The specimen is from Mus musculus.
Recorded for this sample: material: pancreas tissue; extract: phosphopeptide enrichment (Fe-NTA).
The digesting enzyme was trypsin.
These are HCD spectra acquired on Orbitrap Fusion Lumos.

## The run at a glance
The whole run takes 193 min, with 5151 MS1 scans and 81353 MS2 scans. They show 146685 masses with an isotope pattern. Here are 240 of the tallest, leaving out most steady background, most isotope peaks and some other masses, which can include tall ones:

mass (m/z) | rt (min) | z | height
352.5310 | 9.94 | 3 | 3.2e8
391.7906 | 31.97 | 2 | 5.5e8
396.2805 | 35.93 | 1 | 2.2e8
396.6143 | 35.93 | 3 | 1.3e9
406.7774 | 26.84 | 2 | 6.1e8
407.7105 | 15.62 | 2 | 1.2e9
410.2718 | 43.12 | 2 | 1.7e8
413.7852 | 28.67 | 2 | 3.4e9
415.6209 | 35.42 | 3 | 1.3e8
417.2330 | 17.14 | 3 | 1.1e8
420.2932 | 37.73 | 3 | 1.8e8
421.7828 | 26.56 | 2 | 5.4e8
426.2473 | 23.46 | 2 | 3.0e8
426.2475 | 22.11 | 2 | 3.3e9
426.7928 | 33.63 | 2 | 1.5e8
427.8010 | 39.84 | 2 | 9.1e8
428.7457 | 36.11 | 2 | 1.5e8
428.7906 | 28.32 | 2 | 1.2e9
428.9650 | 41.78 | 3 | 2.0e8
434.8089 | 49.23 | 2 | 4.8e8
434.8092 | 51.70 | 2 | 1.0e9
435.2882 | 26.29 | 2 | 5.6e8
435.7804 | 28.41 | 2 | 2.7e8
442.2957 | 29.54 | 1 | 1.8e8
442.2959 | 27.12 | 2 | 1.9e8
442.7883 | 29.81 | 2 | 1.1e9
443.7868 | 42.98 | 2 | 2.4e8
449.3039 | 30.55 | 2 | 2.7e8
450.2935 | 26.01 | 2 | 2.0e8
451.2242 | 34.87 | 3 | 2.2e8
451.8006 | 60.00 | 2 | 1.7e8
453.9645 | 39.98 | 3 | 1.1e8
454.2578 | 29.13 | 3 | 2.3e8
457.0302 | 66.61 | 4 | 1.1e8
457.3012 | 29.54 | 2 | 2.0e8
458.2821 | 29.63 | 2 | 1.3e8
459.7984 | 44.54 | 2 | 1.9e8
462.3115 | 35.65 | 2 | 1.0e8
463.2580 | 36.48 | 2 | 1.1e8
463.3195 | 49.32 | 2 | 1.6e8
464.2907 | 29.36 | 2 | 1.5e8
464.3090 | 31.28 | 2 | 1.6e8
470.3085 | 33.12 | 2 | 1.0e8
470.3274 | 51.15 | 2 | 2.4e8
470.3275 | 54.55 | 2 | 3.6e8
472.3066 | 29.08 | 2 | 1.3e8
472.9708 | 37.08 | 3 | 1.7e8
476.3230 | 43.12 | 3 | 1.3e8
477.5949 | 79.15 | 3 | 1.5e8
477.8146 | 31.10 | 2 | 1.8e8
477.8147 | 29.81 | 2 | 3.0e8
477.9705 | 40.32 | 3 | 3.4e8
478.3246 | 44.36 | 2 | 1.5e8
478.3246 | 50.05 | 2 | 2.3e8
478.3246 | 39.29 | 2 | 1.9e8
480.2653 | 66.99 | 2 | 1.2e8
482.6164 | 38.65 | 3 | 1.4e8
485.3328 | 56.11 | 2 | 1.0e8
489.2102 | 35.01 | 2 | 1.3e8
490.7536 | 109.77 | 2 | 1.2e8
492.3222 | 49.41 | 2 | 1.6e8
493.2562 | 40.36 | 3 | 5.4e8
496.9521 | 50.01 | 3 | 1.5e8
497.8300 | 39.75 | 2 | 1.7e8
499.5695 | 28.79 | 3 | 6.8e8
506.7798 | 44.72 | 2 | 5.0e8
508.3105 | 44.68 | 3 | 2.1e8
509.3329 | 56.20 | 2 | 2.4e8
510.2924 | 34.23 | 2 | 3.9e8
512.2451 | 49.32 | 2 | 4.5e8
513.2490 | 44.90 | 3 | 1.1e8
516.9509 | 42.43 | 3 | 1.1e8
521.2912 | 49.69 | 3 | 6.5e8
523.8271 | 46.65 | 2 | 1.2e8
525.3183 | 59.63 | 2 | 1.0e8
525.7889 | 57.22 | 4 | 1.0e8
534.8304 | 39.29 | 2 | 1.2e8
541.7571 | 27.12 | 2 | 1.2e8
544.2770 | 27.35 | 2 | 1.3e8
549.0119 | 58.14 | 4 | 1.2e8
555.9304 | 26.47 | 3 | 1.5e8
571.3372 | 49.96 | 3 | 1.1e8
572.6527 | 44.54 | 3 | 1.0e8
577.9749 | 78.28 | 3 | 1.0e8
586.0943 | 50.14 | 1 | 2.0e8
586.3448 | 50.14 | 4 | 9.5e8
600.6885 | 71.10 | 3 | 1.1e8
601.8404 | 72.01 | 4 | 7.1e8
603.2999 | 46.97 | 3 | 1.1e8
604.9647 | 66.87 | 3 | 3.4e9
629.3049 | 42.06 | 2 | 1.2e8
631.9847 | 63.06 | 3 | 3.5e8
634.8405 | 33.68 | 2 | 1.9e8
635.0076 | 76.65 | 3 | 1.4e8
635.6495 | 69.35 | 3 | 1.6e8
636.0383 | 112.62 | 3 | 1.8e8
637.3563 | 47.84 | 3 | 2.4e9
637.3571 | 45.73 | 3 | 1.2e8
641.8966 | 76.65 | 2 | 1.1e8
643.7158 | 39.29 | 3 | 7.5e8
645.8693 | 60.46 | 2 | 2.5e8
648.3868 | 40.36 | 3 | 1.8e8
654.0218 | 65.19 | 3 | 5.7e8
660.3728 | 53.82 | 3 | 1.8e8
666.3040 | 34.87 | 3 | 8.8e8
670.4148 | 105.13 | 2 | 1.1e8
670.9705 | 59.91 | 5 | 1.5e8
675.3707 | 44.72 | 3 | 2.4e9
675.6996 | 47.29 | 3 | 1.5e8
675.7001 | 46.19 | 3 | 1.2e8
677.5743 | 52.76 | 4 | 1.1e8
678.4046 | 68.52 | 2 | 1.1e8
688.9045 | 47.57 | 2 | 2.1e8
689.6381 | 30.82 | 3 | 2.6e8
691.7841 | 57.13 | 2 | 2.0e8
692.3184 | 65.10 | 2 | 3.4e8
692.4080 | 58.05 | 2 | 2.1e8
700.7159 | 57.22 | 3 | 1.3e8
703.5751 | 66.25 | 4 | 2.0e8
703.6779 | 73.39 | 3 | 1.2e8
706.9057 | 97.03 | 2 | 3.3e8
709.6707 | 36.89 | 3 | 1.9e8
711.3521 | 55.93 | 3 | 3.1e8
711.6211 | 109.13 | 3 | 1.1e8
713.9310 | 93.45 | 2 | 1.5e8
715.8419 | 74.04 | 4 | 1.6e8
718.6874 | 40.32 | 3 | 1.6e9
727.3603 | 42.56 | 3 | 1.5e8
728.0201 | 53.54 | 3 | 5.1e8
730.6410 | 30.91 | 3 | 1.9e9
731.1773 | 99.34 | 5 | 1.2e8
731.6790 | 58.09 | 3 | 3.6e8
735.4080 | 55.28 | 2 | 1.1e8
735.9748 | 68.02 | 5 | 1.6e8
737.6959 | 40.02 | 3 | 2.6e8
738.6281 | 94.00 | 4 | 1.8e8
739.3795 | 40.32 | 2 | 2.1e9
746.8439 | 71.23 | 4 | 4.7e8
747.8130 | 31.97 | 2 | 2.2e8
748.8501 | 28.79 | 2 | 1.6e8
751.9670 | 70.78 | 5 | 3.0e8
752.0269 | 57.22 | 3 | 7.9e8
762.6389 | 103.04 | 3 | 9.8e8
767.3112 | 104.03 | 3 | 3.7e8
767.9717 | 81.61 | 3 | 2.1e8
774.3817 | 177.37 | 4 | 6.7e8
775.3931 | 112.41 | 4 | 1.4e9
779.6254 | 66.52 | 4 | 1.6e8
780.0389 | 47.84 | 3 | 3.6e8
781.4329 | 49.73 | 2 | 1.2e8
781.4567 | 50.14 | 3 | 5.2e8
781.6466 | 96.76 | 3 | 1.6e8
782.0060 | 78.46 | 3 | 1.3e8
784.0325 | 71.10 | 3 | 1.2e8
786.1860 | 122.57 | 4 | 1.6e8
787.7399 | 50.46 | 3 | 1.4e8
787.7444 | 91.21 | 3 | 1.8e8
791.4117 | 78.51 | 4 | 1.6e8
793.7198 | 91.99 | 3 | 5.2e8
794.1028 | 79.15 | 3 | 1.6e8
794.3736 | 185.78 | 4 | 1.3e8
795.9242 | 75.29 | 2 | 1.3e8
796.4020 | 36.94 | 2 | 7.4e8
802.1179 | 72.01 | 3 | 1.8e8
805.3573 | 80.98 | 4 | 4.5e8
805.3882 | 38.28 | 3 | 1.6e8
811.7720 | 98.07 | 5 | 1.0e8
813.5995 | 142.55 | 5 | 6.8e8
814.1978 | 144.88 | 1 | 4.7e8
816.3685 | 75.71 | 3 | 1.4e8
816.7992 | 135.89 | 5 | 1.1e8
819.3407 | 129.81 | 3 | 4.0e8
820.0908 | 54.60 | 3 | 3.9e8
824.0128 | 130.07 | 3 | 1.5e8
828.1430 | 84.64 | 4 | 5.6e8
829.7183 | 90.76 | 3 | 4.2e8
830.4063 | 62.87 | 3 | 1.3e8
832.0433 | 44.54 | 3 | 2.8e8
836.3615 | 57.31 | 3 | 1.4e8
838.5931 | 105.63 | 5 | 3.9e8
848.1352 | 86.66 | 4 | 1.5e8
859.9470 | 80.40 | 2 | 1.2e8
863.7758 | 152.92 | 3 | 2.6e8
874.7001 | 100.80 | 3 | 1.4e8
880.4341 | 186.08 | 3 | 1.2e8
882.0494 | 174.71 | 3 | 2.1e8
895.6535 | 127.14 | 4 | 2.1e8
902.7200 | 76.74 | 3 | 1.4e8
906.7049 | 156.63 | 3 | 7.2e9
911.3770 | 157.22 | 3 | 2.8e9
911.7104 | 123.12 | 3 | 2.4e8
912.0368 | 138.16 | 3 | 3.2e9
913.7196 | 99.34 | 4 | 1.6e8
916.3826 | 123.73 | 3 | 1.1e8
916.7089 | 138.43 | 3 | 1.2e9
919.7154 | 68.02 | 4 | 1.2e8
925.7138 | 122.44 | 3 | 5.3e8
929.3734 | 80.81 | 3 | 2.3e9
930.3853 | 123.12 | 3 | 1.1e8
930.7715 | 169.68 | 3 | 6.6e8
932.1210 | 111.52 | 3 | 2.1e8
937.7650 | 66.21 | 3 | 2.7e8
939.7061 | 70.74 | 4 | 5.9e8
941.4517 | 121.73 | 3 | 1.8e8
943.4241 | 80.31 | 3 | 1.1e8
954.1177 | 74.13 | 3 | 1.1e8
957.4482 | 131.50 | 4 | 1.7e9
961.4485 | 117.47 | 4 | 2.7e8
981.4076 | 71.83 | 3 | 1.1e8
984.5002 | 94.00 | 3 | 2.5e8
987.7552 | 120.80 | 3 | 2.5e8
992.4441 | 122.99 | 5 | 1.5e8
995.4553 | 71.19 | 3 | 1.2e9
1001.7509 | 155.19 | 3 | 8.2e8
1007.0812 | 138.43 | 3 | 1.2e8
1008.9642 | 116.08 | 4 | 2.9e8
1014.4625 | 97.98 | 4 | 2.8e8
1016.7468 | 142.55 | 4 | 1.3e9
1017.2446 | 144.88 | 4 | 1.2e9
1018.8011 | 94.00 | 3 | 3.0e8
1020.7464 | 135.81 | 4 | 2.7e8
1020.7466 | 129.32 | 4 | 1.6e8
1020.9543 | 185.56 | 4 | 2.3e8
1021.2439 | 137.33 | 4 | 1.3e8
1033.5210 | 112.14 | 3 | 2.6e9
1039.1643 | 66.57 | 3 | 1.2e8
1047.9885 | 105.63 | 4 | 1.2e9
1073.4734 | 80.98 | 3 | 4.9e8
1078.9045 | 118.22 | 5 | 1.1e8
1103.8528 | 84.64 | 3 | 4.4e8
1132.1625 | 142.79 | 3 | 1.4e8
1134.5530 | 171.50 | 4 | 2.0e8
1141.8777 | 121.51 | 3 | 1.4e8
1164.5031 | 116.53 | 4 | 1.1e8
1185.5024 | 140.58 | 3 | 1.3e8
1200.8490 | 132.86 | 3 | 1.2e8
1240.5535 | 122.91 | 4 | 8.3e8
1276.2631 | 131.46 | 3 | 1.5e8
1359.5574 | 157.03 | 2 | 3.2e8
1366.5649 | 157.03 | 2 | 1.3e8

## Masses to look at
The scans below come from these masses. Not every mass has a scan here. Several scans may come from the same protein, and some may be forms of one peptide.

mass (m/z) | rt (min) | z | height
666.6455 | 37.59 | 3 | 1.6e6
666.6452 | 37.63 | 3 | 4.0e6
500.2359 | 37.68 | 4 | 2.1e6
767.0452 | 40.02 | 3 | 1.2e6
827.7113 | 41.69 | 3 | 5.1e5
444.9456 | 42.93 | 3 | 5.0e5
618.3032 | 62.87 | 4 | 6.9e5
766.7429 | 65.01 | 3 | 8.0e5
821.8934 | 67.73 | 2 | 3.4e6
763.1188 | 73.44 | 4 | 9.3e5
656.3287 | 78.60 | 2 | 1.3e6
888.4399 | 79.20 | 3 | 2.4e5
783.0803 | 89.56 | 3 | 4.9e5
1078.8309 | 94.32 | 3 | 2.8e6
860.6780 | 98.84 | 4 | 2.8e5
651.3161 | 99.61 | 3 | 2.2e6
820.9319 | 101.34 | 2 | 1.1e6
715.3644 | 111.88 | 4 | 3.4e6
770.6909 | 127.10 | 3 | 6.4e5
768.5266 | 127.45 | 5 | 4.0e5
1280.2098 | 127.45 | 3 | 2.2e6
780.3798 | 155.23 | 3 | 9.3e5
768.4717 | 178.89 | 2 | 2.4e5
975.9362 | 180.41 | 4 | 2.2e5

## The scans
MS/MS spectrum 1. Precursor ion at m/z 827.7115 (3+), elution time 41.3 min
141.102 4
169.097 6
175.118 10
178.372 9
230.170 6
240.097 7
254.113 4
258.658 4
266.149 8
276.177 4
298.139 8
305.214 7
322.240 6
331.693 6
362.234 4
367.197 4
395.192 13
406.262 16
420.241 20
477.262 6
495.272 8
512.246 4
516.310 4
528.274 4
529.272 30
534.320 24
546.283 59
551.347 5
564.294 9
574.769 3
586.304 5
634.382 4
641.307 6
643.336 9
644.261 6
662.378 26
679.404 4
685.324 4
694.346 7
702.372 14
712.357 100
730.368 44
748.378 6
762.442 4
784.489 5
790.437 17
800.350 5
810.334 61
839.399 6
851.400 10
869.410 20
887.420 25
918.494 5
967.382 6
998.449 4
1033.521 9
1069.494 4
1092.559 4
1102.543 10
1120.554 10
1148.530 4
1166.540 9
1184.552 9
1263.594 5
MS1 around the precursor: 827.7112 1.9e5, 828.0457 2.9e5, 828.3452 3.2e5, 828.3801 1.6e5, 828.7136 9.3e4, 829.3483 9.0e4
What each peak is: y1 +R at 175.118, y4 +PQE at 529.272, y8 at 967.382, b1 +[TMTpro]-T at 406.262, b2 +Q at 534.320, b3 +Q at 662.378, b4 +Q at 790.437, b5 +Q at 918.494, b6 +D at 1033.521, b7 +S at 1120.554, y4-NH3 at 512.246, y6-H3PO4 at 685.324, y8-H3PO4 at 869.410, y9-H3PO4 at 998.449, y10-H3PO4 at 1069.494, y11-H3PO4 at 1166.540, y12-H3PO4 at 1263.594, b2-H2O at 516.310, b7-H2O at 1102.543, a3 at 634.382, a4 at 762.442, a7 at 1092.559, internal PPA at 266.149, internal PAE at 298.139, internal PPAE at 395.192, cleaved tag at 305.214
Suggested sequence: [TMTpro]-TQQQQDSPPAEPSSS[Phospho]PQER
Probability correct: 75%
Alternative assignments: [TMTpro]-TQQQQDSPPAEPSS[Phospho]SPQER (15%); [TMTpro]-TQQQQDS[Phospho]PPAEPSSSPQER (5%)
Source protein: RIKEN cDNA 2900026A02 gene (2900026A02Rik, A0A1B0GR85)

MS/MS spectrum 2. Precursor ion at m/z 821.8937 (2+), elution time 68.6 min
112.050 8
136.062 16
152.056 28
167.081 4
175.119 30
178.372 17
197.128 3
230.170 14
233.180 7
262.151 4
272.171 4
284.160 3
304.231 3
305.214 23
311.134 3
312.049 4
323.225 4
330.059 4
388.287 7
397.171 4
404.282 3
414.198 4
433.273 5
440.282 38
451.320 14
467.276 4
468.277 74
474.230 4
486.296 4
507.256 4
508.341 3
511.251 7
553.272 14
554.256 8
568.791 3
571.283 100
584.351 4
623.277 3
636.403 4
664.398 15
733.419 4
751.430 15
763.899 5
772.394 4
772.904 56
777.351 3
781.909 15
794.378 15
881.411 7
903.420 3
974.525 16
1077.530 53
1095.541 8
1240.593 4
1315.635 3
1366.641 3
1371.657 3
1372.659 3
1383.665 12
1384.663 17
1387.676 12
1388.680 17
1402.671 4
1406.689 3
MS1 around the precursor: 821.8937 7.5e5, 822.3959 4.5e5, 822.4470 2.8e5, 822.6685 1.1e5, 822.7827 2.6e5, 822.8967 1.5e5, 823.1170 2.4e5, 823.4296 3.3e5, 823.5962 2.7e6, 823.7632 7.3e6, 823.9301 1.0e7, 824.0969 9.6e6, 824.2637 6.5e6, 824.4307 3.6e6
What each peak is: y1 +R at 175.119, y4 +PSD at 474.230, y5 +P at 571.283, b1 +[TMTpro]-Y at 468.277, b3 +PV at 664.398, b4 +S at 751.430, y5-H2O at 553.272, y5-NH3 at 554.256, y8-H3PO4 at 794.378, y9-H3PO4 at 881.411, y11-H3PO4 at 1077.530, b4-H2O at 733.419, b7-H3PO4 at 974.525, a1 at 440.282, a3 at 636.403, p-H3PO4^2 at 772.904, internal PV at 197.128, internal PVS at 284.160, internal PPSD at 397.171, cleaved tag at 305.214
Suggested sequence: [TMTpro]-YPVSPGS[Phospho]PPSDR
Probability correct: 99%
Source protein: RIKEN cDNA 2900026A02 gene (2900026A02Rik, A0A1B0GR85)

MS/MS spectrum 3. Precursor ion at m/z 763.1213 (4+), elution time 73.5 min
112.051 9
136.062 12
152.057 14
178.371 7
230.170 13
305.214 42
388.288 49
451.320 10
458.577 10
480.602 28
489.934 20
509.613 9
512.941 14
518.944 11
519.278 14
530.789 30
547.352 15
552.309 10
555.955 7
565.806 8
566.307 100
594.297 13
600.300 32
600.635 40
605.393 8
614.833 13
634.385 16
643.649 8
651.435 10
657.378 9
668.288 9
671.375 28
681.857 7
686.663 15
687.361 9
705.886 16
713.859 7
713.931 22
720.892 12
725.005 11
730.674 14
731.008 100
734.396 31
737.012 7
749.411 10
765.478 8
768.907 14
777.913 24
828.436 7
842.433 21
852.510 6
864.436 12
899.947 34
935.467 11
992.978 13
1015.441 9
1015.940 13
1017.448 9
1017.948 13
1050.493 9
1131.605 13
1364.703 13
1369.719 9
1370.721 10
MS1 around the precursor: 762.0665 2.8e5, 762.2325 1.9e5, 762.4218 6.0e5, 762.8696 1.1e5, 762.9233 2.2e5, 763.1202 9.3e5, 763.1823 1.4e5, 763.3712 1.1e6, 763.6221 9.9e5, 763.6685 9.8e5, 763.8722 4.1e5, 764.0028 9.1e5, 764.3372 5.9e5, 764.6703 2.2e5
What each peak is: none made
Suggested sequence: unassigned

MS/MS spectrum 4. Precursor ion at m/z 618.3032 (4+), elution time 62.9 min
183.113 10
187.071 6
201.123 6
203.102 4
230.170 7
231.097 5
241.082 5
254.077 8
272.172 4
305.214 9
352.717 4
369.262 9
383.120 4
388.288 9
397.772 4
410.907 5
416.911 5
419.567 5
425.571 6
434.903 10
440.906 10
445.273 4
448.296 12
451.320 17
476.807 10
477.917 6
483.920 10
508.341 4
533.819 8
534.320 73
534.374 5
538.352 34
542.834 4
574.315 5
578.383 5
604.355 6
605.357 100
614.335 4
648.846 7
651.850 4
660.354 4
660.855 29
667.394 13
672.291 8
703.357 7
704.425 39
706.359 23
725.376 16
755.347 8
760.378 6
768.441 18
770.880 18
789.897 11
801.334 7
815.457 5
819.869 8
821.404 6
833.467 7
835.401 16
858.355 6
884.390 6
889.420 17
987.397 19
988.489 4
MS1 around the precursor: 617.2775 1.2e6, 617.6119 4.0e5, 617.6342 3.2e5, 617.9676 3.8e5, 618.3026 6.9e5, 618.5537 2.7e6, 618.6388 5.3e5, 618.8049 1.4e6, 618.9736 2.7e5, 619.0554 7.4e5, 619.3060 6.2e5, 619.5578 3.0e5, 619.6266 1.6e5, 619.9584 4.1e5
What each peak is: y1 +K[TMTpro] at 451.320, y2 +S at 538.352, y4-H3PO4 at 704.425, y4-H3PO4^2 at 352.717, b3-H2O at 725.376, a2 at 534.374, cleaved tag at 305.214
Suggested sequence: [TMTpro]-RTT[Phospho]PRTHPAVS[Phospho]PS[Phospho]SK[TMTpro]
Probability correct: 10%
Alternative assignments: [TMTpro]-RT[Phospho]T[Phospho]PRTHPAVSPS[Phospho]SK[TMTpro] (5%); [TMTpro]-RTTPRT[Phospho]HPAVS[Phospho]PS[Phospho]SK[TMTpro] (5%)
Source protein: Ankyrin-2 (Ank2, Q8C8R3), if the peptide is right

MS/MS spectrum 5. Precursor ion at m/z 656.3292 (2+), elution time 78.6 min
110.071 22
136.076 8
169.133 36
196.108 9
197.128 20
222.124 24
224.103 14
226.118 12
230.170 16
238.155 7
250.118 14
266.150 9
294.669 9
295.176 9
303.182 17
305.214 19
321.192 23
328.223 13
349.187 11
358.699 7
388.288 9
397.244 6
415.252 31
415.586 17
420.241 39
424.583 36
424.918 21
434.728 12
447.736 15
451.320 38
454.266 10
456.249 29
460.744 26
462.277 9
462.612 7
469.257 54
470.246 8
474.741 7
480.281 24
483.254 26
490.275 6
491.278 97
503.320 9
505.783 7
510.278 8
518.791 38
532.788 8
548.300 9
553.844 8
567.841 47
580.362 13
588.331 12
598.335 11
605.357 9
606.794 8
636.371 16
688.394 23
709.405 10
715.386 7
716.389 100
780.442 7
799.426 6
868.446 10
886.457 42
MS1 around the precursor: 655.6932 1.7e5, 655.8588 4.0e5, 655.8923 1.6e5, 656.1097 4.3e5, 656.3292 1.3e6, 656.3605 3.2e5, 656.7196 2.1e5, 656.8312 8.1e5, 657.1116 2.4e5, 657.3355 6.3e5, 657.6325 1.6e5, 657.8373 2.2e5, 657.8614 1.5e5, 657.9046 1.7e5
What each peak is: y3 +PVL at 328.223, b1 +[TMTpro]-D at 420.241, b2 +A at 491.278, b3 +P at 588.331, b4 +Q at 716.389, y4-H3PO4 at 397.244, b5-H2O at 799.426, b6-H3PO4 at 886.457, a4 at 688.394, cleaved tag at 305.214
Suggested sequence: [TMTpro]-DAPQTS[Phospho]PVL
Probability correct: 90%
Alternative assignments: [TMTpro]-DAPQT[Phospho]SPVL (5%)
Source protein: RIKEN cDNA 2900026A02 gene (2900026A02Rik, A0A1B0GR85)

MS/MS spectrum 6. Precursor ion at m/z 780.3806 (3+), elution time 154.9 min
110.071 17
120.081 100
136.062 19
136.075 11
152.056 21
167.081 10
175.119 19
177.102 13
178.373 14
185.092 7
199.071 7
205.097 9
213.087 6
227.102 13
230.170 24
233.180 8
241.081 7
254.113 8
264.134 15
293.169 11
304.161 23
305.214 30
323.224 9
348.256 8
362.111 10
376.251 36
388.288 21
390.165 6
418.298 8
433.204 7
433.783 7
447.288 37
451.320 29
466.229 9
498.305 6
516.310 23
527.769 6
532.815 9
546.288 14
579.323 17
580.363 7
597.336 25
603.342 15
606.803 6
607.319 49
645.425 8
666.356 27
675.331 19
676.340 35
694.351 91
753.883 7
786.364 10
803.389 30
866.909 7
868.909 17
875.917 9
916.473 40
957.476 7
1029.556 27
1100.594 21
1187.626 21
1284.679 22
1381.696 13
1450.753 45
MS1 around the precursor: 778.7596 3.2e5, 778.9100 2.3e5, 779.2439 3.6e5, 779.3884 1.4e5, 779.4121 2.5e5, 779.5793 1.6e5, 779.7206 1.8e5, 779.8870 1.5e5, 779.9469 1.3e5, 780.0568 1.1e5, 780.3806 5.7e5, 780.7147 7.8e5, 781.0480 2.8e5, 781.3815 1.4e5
What each peak is: y1 +R at 175.119, y2 +E at 304.161, y3 +E at 433.204, y4 +L at 546.288, y5 +E at 675.331, y6 +Q at 803.389, y7 +I at 916.473, y8 +L at 1029.556, y9 +A at 1100.594, y10 +S at 1187.626, y11 +P at 1284.679, y15^2 at 866.909, b1 +[TMTpro]-A at 376.251, b2 +A at 447.288, b3 +C[Carbamidomethyl] at 607.319, b4 +S at 694.351, y6-NH3 at 786.364, y13-H3PO4 at 1450.753, b4-H2O at 676.340, b7-H3PO4 at 957.476, a1 at 348.256, a3 at 579.323, a4 at 666.356, internal SP-H2O at 167.081, internal SP at 185.092, internal PPS[Phospho] at 362.111, cleaved tag at 305.214
Suggested sequence: [TMTpro]-AAC[Carbamidomethyl]SPPS[Phospho]PSALIQELEER
Probability correct: 98%
Source protein: Leucine zipper putative tumor suppressor 3 (Lzts3, A2AHG0)

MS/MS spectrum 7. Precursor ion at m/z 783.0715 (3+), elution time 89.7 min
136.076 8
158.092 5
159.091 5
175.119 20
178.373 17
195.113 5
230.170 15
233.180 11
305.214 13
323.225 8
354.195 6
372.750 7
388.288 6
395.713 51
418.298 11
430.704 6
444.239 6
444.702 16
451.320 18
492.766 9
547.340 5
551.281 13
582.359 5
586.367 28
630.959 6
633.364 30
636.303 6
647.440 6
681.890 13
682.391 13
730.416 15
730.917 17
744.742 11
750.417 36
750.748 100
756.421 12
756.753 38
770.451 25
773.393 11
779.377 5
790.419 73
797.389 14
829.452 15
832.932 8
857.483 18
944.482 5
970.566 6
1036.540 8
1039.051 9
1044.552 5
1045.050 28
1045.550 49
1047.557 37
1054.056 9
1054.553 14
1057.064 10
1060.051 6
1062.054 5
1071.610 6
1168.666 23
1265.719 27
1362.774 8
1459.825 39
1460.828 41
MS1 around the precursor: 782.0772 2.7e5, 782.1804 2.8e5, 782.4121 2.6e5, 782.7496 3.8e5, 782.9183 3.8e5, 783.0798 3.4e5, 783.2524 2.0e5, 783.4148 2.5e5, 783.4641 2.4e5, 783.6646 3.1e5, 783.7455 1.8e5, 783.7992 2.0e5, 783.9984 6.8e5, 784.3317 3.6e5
What each peak is: y1 +R at 175.119, y8 at 770.451, y9 +S at 857.483, y10 +L at 970.566, y11 +T at 1071.610, y12 +P at 1168.666, y13 +P at 1265.719, y13^2 at 633.364, y14 +P at 1362.774, y14^2 at 681.890, y15 +P at 1459.825, y15^2 at 730.416, b2 +[TMTpro]-MD at 551.281, b3^2 +R at 354.195, b4^2 +T[Phospho] at 444.702, y1-NH3 at 158.092, b4-H3PO4 at 790.419, b4-H3PO4^2 at 395.713, b5-H3PO4^2 at 444.239, b6-H3PO4^2 at 492.766, p-H3PO4^3 at 750.417, internal PP at 195.113, cleaved tag at 305.214, y14^2 iso1 at 682.391, y15^2 iso1 at 730.917, y15 iso1 at 1460.828
Suggested sequence: [TMTpro]-MDRT[Phospho]PPPPTLSPAAVTVGR
Probability correct: 90%
Source protein: Polyhomeotic-like protein 3 (Phc3, Q8CHP6)

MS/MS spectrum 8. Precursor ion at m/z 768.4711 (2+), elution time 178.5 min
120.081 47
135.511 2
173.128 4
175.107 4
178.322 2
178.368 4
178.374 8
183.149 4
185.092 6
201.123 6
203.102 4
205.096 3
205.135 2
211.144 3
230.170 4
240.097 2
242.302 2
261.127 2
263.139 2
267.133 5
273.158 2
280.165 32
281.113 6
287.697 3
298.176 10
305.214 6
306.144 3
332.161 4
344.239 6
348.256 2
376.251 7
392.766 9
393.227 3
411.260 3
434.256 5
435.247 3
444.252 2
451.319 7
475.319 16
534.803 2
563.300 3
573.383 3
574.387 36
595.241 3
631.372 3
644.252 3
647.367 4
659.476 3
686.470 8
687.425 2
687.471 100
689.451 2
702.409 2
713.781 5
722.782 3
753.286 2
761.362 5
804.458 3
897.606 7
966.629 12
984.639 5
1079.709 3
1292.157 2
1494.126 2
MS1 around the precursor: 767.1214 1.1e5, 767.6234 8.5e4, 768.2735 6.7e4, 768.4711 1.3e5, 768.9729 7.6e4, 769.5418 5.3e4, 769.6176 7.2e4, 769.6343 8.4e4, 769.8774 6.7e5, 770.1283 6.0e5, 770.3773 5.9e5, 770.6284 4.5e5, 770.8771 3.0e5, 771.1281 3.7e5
What each peak is: y2 +TF at 267.133, b1 +[TMTpro]-A at 376.251, b2 +V at 475.319, b3 +V at 574.387, b4 +L at 687.471, b6 +PI at 897.606, b7 +S at 984.639, b7-H2O at 966.629, b8-H2O at 1079.709, a1 at 348.256, a4 at 659.476, internal IS-CO at 173.128, internal TT-CO at 175.107, internal LP-CO at 183.149, internal TT-H2O at 185.092, internal IS at 201.123, internal TT at 203.102, internal LP at 211.144, internal PIS-H2O at 280.165, internal PIS at 298.176, internal LPIS at 411.260, imm. F at 120.081, cleaved tag at 305.214
Suggested sequence: [TMTpro]-AVVLPISLATTF
Probability correct: 99%
Source protein: Cystathionine gamma-lyase (Cth, Q8VCN5)

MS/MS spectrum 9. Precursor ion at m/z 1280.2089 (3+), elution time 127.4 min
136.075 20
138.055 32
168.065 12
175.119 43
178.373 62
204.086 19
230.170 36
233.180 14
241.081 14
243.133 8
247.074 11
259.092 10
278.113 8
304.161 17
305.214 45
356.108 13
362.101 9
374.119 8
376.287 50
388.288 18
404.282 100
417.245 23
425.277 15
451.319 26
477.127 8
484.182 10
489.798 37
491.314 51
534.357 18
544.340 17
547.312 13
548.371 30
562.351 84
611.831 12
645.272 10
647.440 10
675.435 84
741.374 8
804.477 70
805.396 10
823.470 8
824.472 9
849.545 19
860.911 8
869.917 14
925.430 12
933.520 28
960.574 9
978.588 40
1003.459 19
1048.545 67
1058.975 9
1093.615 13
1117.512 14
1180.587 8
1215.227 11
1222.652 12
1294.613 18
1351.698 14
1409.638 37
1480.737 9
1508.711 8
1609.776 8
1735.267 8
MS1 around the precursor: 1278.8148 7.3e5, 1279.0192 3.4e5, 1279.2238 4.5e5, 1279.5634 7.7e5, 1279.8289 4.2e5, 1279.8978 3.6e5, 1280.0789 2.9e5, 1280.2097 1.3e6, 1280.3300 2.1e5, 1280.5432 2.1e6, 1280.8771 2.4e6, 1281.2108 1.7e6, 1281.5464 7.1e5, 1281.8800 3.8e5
What each peak is: y1 +R at 175.119, y2 +E at 304.161, y3 +L at 417.245, y4 +K[TMTpro] at 849.545, y4^2 at 425.277, y5 +E at 978.588, y5^2 at 489.798, y6 +D at 1093.615, y6^2 at 547.312, y7 +E at 1222.652, y7^2 at 611.831, y8 +E at 1351.698, y9 +E at 1480.737, y10 +E at 1609.776, y10^2 at 805.396, y11^2 +E at 869.917, b1 +[TMTpro]-V at 404.282, b2 +S at 491.314, b3 +A at 562.351, b4 +L at 675.435, b5 +E at 804.477, b6 +E at 933.520, b7 +D at 1048.545, b9 +MD at 1294.613, b10 +D at 1409.638, b11 +V at 1508.711, y5-H2O at 960.574, y11-H2O^2 at 860.911, y12-H2O^2 at 925.430, b3-H2O at 544.340, a1 at 376.287, a3 at 534.357, a4 at 647.440, internal EE-H2O at 241.081, internal LE at 243.133, internal DM at 247.074, internal EE at 259.092, internal EED-H2O at 356.108, internal DMD at 362.101, internal EED at 374.119, internal DMDD at 477.127, cleaved tag at 305.214
Suggested sequence: [TMTpro]-VSALEEDMDDVES[Phospho]S[Phospho]EEEEEEDEK[TMTpro]LER
Probability correct: 99%
Source protein: Pre-mRNA-splicing factor 38A (Prpf38a, Q4FK66)

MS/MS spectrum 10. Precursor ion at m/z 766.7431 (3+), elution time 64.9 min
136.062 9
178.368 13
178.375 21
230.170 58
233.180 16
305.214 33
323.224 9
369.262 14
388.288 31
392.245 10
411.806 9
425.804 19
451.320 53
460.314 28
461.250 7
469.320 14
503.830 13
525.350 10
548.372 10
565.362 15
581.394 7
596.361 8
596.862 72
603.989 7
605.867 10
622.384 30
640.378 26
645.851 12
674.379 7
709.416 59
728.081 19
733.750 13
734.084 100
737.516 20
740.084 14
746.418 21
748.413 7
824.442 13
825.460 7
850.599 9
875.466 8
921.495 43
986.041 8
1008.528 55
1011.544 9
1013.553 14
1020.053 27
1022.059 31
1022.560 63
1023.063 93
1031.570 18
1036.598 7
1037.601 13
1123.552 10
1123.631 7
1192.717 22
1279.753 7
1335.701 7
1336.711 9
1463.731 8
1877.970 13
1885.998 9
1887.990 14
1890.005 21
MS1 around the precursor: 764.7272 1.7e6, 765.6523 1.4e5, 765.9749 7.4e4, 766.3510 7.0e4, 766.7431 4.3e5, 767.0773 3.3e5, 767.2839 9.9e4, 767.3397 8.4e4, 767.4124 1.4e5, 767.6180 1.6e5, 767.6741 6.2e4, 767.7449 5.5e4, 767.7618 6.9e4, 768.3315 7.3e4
What each peak is: y1 +K[TMTpro] at 451.320, y2 +N at 565.362, y3 +G at 622.384, y4 +S at 709.416, y5 +D at 824.442, y6 +P at 921.495, y6^2 at 461.250, y7 +S at 1008.528, y8 +D at 1123.552, b1 +[TMTpro]-K[TMTpro] at 737.516, b1^2 at 369.262, b2 +L at 850.599, b2^2 at 425.804, b3^2 +S at 469.320, b6^2 +S[Phospho]AD at 645.851, y12-H3PO4 at 1463.731, b3-H2O^2 at 460.314, b4-H3PO4^2 at 503.830, b6-H3PO4 at 1192.717, b6-H3PO4^2 at 596.862, b7-H3PO4 at 1279.753, b7-H3PO4^2 at 640.378, b9-H3PO4^2 at 746.418, b12-H3PO4^2 at 875.466, p-H3PO4^3 at 734.084, cleaved tag at 305.214
Suggested sequence: [TMTpro]-K[TMTpro]LSS[Phospho]ADSPDSGNK[TMTpro]
Probability correct: 55%
Alternative assignments: [TMTpro]-K[TMTpro]LS[Phospho]SADSPDSGNK[TMTpro] (45%)
Source protein: Sickle tail protein (Skt, A2AQ25)

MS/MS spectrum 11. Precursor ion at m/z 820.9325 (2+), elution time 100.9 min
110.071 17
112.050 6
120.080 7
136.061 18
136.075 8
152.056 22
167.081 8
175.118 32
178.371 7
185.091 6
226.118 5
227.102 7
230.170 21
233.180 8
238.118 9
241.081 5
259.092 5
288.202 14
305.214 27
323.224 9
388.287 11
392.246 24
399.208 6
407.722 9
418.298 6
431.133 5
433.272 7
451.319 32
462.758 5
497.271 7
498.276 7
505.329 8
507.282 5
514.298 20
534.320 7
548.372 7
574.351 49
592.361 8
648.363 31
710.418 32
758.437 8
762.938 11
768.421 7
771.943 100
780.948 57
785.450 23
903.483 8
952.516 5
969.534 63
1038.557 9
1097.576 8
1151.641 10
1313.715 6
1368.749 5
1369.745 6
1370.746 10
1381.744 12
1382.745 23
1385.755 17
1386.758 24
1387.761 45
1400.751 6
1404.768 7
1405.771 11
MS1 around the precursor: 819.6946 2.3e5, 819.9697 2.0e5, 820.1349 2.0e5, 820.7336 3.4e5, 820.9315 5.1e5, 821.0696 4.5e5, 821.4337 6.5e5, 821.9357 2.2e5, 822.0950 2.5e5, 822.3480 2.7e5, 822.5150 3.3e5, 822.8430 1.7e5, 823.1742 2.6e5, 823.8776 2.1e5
What each peak is: y1 +R at 175.118, y7 at 785.450, y9 +PS at 969.534, b1 +[TMTpro]-S at 392.246, b2 +I at 505.329, y7-NH3 at 768.421, y9-NH3 at 952.516, y10-H3PO4 at 1038.557, y11-H3PO4 at 1151.641, b3-H3PO4 at 574.351, b5-H3PO4 at 758.437, p-H3PO4^2 at 771.943, cleaved tag at 305.214
Suggested sequence: [TMTpro]-SIS[Phospho]PSPSAILER
Probability correct: 90%
Source protein: Sickle tail protein (Skt, A2AQ25)

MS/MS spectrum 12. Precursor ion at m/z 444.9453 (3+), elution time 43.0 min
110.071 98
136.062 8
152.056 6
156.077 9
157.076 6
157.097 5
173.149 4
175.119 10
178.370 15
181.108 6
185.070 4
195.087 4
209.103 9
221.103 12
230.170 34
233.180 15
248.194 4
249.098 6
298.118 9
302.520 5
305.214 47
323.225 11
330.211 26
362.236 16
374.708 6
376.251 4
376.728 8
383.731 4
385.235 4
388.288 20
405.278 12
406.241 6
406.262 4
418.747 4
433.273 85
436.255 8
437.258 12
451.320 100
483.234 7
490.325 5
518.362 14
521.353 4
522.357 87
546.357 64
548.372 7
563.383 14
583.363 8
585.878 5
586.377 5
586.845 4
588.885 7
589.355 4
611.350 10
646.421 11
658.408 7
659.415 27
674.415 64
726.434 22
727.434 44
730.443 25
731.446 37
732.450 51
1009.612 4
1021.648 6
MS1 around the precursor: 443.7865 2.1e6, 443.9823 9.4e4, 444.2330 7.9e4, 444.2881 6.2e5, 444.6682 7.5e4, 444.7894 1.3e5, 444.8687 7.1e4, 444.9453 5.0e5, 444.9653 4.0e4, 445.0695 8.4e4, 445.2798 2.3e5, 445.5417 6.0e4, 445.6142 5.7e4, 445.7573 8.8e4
What each peak is: y1 +K[TMTpro] at 451.320, y2 +A at 522.357, y3 +H at 659.415, y3^2 at 330.211, b1 +[TMTpro]-G at 362.236, b2 +A at 433.273, b3 +L at 546.357, b4 +Q at 674.415, b5^2 +H at 406.241, a2 at 405.278, a3 at 518.362, a4 at 646.421, internal HA-CO at 181.108, internal HA at 209.103, imm. H at 110.071, cleaved tag at 305.214
Suggested sequence: [TMTpro]-GALQHAK[TMTpro]
Probability correct: 99%
Source protein: Cystathionine gamma-lyase (Cth, Q8VCN5)

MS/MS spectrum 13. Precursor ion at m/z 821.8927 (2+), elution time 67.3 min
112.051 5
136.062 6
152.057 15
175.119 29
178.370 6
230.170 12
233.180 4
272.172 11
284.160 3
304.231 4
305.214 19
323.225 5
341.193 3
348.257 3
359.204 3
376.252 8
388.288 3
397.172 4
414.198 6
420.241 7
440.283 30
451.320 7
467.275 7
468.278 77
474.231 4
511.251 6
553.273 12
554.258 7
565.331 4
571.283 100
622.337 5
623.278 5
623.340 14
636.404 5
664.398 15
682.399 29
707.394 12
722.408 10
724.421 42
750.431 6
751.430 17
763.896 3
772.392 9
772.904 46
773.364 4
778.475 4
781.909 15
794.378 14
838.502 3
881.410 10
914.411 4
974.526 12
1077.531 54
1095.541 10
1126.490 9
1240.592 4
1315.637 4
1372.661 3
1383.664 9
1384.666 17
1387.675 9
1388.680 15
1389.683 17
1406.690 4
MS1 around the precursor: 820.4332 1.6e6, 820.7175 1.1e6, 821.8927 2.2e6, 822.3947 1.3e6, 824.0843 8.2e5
Same precursor as scan 2. Shared peaks include scan 2's b1, b3, b4, y1, y4 and y5.
What each peak is: y1 +R at 175.119, y4 +PSD at 474.231, y5 +P at 571.283, b1 +[TMTpro]-Y at 468.278, b2 +P at 565.331, b3 +V at 664.398, b4 +S at 751.430, y5-H2O at 553.273, y5-NH3 at 554.258, y8-H3PO4 at 794.378, y9-H3PO4 at 881.410, y11-H3PO4 at 1077.531, b7-H3PO4 at 974.526, a1 at 440.283, a3 at 636.404, p-H3PO4^2 at 772.904, internal PVS at 284.160, internal PPSD at 397.172, cleaved tag at 305.214
Suggested sequence: [TMTpro]-YPVSPGS[Phospho]PPSDR
Probability correct: 99%
Source protein: RIKEN cDNA 2900026A02 gene (2900026A02Rik, A0A1B0GR85)

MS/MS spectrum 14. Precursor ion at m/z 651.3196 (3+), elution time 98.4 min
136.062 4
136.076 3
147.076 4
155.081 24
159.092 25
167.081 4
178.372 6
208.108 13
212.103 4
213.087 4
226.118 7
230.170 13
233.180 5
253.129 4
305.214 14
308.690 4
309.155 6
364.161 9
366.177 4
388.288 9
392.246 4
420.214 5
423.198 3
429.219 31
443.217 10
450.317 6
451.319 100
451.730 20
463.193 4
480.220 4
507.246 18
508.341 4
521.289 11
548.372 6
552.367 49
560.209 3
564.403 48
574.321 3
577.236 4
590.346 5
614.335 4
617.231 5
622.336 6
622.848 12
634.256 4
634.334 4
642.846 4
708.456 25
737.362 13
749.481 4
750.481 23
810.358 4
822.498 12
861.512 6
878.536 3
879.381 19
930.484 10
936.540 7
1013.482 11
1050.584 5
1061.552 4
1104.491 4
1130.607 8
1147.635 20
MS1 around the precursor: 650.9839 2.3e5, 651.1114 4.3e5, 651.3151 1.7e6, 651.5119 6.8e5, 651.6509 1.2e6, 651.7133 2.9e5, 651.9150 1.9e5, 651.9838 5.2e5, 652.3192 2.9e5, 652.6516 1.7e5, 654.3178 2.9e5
What each peak is: y1 +K[TMTpro] at 451.319, y2 +L at 564.403, y3 +W at 750.481, y4 +Q at 878.536, b1 +[TMTpro]-S at 392.246, b2 +E at 521.289, b4 +EC[Carbamidomethyl] at 810.358, y4-NH3 at 861.512, b5-H3PO4 at 879.381, b7-H3PO4 at 1104.491, a3 at 622.336, imm. W at 159.092, cleaved tag at 305.214
Suggested sequence: [TMTpro]-SEEC[Carbamidomethyl]S[Phospho]PQWLK[TMTpro]
Probability correct: 99%
Source protein: RIKEN cDNA 2900026A02 gene (2900026A02Rik, A0A1B0GR85)

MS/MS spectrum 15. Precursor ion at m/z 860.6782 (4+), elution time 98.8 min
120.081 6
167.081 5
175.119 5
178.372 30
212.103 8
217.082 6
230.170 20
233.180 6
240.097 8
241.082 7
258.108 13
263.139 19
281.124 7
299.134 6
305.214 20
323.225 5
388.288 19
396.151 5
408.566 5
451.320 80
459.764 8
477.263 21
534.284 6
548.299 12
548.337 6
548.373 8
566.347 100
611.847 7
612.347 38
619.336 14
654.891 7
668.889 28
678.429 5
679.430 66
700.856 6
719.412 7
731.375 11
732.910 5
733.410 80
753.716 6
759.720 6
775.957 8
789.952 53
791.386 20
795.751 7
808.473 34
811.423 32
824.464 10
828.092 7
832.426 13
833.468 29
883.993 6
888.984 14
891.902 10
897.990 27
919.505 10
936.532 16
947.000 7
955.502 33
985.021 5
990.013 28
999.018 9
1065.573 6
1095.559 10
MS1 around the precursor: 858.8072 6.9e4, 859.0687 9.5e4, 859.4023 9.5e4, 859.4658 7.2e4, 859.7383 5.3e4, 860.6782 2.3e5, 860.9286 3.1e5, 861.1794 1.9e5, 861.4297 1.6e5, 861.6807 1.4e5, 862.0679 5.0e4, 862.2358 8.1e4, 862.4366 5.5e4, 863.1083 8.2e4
What each peak is: y1 +K[TMTpro] at 451.320, y2 +D at 566.347, y3 +L at 679.430, y4 +E at 808.473, y5 +Q at 936.532, y6 +E at 1065.573, b2 +[TMTpro]-GD at 477.263, b3 +A at 548.299, b4 +A at 619.336, b6 +GD at 791.386, b7^2 +K[TMTpro] at 612.347, b8^2 +L at 668.889, b9^2 +E at 733.410, b10^2 +L at 789.952, b11^2 +S at 833.468, b12^2 +E at 897.990, b13^2 +D at 955.502, y2-H2O at 548.337, y5-NH3 at 919.505, y5-H2O^2 at 459.764, b11-H2O^2 at 824.464, b12-H2O^2 at 888.984, b14-H3PO4^2 at 990.013, b16-H3PO4^2 at 1095.559, internal PN at 212.103, internal SE at 217.082, internal EQ-H2O at 240.097, internal EQ at 258.108, internal PNS-H2O at 281.124, internal PNS at 299.134, cleaved tag at 305.214
Suggested sequence: [TMTpro]-GDAAGDK[TMTpro]LELSEDS[Phospho]PNSEQELDK[TMTpro]
Probability correct: 80%
Alternative assignments: [TMTpro]-GDAAGDK[TMTpro]LELSEDSPNS[Phospho]EQELDK[TMTpro] (15%)
Source protein: Sickle tail protein (Skt, A2AQ25)

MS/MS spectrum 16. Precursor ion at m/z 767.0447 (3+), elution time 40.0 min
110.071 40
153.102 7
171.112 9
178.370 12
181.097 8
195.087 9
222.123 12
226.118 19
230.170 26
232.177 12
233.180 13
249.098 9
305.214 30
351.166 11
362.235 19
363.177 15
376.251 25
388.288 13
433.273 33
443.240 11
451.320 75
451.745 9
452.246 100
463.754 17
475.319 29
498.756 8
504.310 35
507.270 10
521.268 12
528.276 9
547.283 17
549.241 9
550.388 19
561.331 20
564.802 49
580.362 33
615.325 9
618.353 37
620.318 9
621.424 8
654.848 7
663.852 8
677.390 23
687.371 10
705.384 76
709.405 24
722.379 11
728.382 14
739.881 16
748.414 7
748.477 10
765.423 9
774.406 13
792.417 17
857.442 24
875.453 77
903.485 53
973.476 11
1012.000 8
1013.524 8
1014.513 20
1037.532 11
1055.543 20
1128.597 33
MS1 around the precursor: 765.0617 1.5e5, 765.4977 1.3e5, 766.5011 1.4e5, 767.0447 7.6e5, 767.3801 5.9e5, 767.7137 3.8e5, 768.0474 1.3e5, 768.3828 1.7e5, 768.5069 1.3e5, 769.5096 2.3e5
What each peak is: y1 +K[TMTpro] at 451.320, y2 +E at 580.362, y3 +E at 709.405, y5 +HG at 903.485, y5^2 at 452.246, y7 +PQ at 1128.597, y7^2 at 564.802, y8^2 +T at 615.325, y9^2 +P at 663.852, b1 +[TMTpro]-G at 362.235, b2 +A at 433.273, b3 +A at 504.310, b4 +G at 561.331, b5 +G at 618.353, b6 +S at 705.384, b7 +S at 792.417, y4-H2O at 748.414, y5-H2O^2 at 443.240, y6-H2O at 1013.524, y6-NH3 at 1014.513, y6-H2O^2 at 507.270, y9-H2O^2 at 654.848, b6-H2O at 687.371, b7-H2O at 774.406, b8-H3PO4 at 875.453, a6 at 677.390, internal HG at 195.087, internal PQ at 226.118, internal PQH at 363.177, internal PQHGE at 549.241, imm. H at 110.071, cleaved tag at 305.214
Suggested sequence: [TMTpro]-GAAGGSST[Phospho]PTPQHGEEK[TMTpro]
Probability correct: 90%
Source protein: Leucine zipper putative tumor suppressor 3 (Lzts3, A2AHG0)

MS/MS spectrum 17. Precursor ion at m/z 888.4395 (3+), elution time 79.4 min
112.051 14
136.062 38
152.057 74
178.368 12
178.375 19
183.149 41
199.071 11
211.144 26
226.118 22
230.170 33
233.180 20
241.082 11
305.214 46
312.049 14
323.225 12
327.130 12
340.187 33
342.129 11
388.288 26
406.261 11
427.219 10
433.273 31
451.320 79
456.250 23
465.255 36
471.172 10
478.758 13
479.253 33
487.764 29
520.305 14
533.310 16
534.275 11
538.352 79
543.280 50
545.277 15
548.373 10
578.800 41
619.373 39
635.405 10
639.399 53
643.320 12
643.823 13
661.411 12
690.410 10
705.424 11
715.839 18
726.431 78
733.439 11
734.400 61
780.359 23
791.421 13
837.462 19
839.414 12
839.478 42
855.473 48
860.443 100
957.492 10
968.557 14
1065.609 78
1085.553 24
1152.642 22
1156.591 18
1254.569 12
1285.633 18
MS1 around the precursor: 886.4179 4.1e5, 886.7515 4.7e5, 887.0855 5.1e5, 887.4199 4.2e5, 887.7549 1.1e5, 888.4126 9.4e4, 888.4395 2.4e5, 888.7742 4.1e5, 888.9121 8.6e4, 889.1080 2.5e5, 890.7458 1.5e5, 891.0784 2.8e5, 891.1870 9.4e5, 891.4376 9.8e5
What each peak is: y1 +K[TMTpro] at 451.320, y2 +S at 538.352, y3 +T at 639.399, y4 +S at 726.431, y5 +E at 855.473, y6 +L at 968.557, y7 +P at 1065.609, y7^2 at 533.310, y8 +S at 1152.642, b1 +[TMTpro]-Q at 433.273, b2 +S at 520.305, b3 +V at 619.373, b4 +D at 734.400, b5 +G at 791.421, b9 at 1254.569, y5-H2O at 837.462, b6-H3PO4 at 860.443, b7-H3PO4 at 957.492, b8-H3PO4 at 1085.553, b9-H3PO4 at 1156.591, b10-H3PO4 at 1285.633, internal PL-CO at 183.149, internal PL at 211.144, internal PQ at 226.118, internal PLE at 340.187, internal SPLE at 427.219, cleaved tag at 305.214
Suggested sequence: [TMTpro]-QSVDGS[Phospho]PQAEQSPLESTSK[TMTpro]
Probability correct: 99%
Source protein: Zinc finger C3HC-type protein 1 (Zc3hc1, Q80YV2)

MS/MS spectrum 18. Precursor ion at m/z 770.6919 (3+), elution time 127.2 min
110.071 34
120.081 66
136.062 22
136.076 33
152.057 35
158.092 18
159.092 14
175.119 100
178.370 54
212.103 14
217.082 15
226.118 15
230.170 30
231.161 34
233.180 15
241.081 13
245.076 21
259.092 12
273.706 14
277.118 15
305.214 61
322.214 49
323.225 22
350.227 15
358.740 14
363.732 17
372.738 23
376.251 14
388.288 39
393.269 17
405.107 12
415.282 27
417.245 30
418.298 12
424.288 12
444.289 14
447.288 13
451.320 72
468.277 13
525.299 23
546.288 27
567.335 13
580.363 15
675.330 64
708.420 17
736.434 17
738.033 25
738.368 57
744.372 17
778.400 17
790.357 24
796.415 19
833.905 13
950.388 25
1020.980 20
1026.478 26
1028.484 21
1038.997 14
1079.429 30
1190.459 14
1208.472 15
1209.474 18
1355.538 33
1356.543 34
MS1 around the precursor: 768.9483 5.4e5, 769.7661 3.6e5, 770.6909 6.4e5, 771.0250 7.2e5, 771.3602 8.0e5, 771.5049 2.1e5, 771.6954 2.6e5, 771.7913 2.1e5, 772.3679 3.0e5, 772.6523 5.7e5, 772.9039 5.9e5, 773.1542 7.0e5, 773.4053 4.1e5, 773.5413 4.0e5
What each peak is: y1 +R at 175.119, y3 +LE at 417.245, y4 +E at 546.288, y5 +E at 675.330, y6 +D at 790.357, y7 +C[Carbamidomethyl] at 950.388, y8 +E at 1079.429, y9 +E at 1208.472, y10 +F at 1355.538, b1^2 +[TMTpro]-R at 231.161, y1-NH3 at 158.092, y9-H2O at 1190.459, b3-H3PO4^2 at 322.214, b4-H3PO4^2 at 372.738, b7-H3PO4^2 at 567.335, b11-H3PO4^2 at 833.905, p-H3PO4^3 at 738.033, internal EC[Carbamidomethyl]D at 405.107, imm. F at 120.081, cleaved tag at 305.214, p-H3PO4^3 iso1 at 738.368, y9 iso1 at 1209.474, y10 iso1 at 1356.543
Suggested sequence: [TMTpro]-RLS[Phospho]TIFEEC[Carbamidomethyl]DEELER
Probability correct: 95%
Source protein: Sickle tail protein (Skt, A2AQ25)

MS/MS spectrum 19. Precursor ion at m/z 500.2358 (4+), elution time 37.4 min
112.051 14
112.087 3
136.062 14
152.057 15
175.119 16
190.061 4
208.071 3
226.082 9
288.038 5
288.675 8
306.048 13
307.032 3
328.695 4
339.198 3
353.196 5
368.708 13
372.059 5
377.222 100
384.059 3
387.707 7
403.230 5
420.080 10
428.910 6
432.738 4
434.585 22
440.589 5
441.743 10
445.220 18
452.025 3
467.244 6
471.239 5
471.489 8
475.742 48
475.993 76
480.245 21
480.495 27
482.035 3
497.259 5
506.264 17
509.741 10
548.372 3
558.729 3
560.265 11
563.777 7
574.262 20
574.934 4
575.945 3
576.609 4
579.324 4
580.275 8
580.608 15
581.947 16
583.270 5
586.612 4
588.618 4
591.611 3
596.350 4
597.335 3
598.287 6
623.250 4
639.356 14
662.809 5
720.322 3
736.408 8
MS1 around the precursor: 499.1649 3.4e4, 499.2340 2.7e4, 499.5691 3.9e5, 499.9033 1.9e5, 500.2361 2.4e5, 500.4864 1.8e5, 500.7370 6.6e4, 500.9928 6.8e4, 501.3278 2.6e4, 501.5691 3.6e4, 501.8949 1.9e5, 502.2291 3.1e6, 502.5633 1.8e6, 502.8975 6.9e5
What each peak is: y1 +R at 175.119, y3 +VE at 403.230, y5^2 +PR at 328.695, y6^2 +P at 377.222, y7^2 +E at 441.743, y8^2 +E at 506.264, y9^2 +D at 563.777, b2^2 +[TMTpro]-RD at 288.675, b3^2 +E at 353.196, b6^2 +S[Phospho]DE at 558.729, b7^2 +E at 623.250, y5-NH3 at 639.356, y6-NH3 at 736.408, y6-NH3^2 at 368.708, y7-H2O^2 at 432.738, y8-H2O^2 at 497.259, y10-H3PO4^2 at 598.287, y11-H3PO4^2 at 662.809, y12-H3PO4^2 at 720.322, b4-H3PO4^2 at 387.707, b5-H3PO4^2 at 445.220, b6-H3PO4^2 at 509.741, b7-H3PO4^2 at 574.262, p-H3PO4^4 at 475.742, internal PPRVE at 579.324, imm. R-NH3 at 112.087, p-H3PO4^4 iso1 at 475.993
Suggested sequence: [TMTpro]-RDES[Phospho]DEEPPRVER
Probability correct: 99%
Source protein: RIKEN cDNA 2900026A02 gene (2900026A02Rik, A0A1B0GR85)

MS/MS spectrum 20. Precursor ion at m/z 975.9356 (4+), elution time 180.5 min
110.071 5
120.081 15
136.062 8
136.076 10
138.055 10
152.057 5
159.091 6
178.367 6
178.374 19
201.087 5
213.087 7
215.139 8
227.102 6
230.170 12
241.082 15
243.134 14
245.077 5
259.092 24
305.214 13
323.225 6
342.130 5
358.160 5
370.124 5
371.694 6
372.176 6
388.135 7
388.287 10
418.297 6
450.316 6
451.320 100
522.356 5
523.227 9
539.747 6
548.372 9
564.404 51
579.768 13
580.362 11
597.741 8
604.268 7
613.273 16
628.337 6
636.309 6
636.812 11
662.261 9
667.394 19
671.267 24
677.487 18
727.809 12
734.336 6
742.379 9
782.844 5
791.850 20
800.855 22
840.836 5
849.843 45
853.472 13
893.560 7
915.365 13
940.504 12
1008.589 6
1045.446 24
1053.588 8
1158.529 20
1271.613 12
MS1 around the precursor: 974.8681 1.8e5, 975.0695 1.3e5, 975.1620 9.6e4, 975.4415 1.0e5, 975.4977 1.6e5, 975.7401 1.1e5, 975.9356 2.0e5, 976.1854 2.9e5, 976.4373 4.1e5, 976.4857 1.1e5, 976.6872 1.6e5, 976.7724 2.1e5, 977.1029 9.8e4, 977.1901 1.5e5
What each peak is: y1 +K[TMTpro] at 451.320, y2 +L at 564.404, y3 +L at 677.487, y5 +SE at 893.560, y6 +D at 1008.589, b3 +[TMTpro]-HAD at 628.337, b4 +N at 742.379, b4^2 at 371.694, b9^2 at 671.267, b10^2 +I at 727.809, b12^2 +ED at 849.843, b13^2 +M at 915.365, b8-H2O^2 at 597.741, b9-H2O^2 at 662.261, b12-H3PO4^2 at 800.855, b12-H2O^2 at 840.836, internal AE at 201.087, internal TL at 215.139, internal EE-H2O at 241.082, internal EI at 243.134, internal ED at 245.077, internal EE at 259.092, internal IED at 358.160, internal EIE at 372.176, imm. H at 110.071, cleaved tag at 305.214
Suggested sequence: [TMTpro]-HADNSS[Phospho]DTEIEDMMAEETLEEMDSELLK[TMTpro]
Probability correct: 40%
Alternative assignments: [TMTpro]-HADNS[Phospho]SDTEIEDMMAEETLEEMDSELLK[TMTpro] (35%); [TMTpro]-HADNSSDT[Phospho]EIEDMMAEETLEEMDSELLK[TMTpro] (15%)
Source protein: Polyhomeotic-like protein 3 (Phc3, Q8CHP6)

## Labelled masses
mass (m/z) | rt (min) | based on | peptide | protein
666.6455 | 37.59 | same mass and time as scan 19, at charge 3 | [TMTpro]-RDES[Phospho]DEEPPRVER | RIKEN cDNA 2900026A02 gene (A0A1B0GR85)
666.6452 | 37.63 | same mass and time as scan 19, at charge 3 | [TMTpro]-RDES[Phospho]DEEPPRVER | RIKEN cDNA 2900026A02 gene (A0A1B0GR85)
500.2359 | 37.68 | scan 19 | [TMTpro]-RDES[Phospho]DEEPPRVER | RIKEN cDNA 2900026A02 gene (A0A1B0GR85)
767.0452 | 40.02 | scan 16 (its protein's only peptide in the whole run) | [TMTpro]-GAAGGSST[Phospho]PTPQHGEEK[TMTpro] | Lzts3 (rests on one peptide)
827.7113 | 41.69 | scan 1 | [TMTpro]-TQQQQDSPPAEPSSS[Phospho]PQER (site uncertain) | RIKEN cDNA 2900026A02 gene (A0A1B0GR85)
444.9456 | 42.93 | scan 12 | [TMTpro]-GALQHAK[TMTpro] | Cth
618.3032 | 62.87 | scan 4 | [TMTpro]-RTT[Phospho]PRTHPAVS[Phospho]PS[Phospho]SK[TMTpro] (only a guess) | Ank2, if the peptide is right
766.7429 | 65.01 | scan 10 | [TMTpro]-K[TMTpro]LSS[Phospho]ADSPDSGNK[TMTpro] (site uncertain) | Skt
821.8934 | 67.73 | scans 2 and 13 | [TMTpro]-YPVSPGS[Phospho]PPSDR | RIKEN cDNA 2900026A02 gene (A0A1B0GR85)
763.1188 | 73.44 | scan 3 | no label | -
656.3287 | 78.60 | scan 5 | [TMTpro]-DAPQTS[Phospho]PVL (site uncertain) | RIKEN cDNA 2900026A02 gene (A0A1B0GR85)
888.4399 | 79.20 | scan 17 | [TMTpro]-QSVDGS[Phospho]PQAEQSPLESTSK[TMTpro] | Zc3hc1
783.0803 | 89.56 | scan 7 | [TMTpro]-MDRT[Phospho]PPPPTLSPAAVTVGR | Phc3
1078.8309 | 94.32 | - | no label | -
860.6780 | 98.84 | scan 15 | [TMTpro]-GDAAGDK[TMTpro]LELSEDS[Phospho]PNSEQELDK[TMTpro] (site uncertain) | Skt
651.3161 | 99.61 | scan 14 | [TMTpro]-SEEC[Carbamidomethyl]S[Phospho]PQWLK[TMTpro] | RIKEN cDNA 2900026A02 gene (A0A1B0GR85)
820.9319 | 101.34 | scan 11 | [TMTpro]-SIS[Phospho]PSPSAILER | Skt
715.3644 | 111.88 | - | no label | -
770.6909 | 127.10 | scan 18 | [TMTpro]-RLS[Phospho]TIFEEC[Carbamidomethyl]DEELER | Skt
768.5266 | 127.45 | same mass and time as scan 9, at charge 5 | [TMTpro]-VSALEEDMDDVES[Phospho]S[Phospho]EEEEEEDEK[TMTpro]LER | Prpf38a
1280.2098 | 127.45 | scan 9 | [TMTpro]-VSALEEDMDDVES[Phospho]S[Phospho]EEEEEEDEK[TMTpro]LER | Prpf38a
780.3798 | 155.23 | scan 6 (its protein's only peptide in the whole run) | [TMTpro]-AAC[Carbamidomethyl]SPPS[Phospho]PSALIQELEER | Lzts3 (rests on one peptide)
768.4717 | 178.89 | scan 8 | [TMTpro]-AVVLPISLATTF | Cth
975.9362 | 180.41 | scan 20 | [TMTpro]-HADNSS[Phospho]DTEIEDMMAEETLEEMDSELLK[TMTpro] (site uncertain) | Phc3

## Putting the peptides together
- Scans 1, 2, 5, 13, 14 and 19: 5 peptides of RIKEN cDNA 2900026A02 gene (2900026A02Rik, A0A1B0GR85). These scans cover residues 1127-1135, 1188-1206, 1325-1336, 1661-1673 and 1743-1752 of its 1767 residues.
- Scans 6 and 16: 2 peptides of Leucine zipper putative tumor suppressor 3 (Lzts3, A2AHG0). These scans cover residues 337-354 and 668-684 of its 700 residues.
- Scans 7 and 20: 2 peptides of Polyhomeotic-like protein 3 (Phc3, Q8CHP6). These scans cover residues 604-622 and 755-782 of its 981 residues.
- Scans 8 and 12: 2 peptides of Cystathionine gamma-lyase (Cth, Q8VCN5). These scans cover residues 35-46 and 319-325 of its 398 residues.
- Scans 10, 11, 15 and 18: 4 peptides of Sickle tail protein (Skt, A2AQ25). These scans cover residues 359-370, 1022-1044, 1464-1478 and 1548-1560 of its 1946 residues.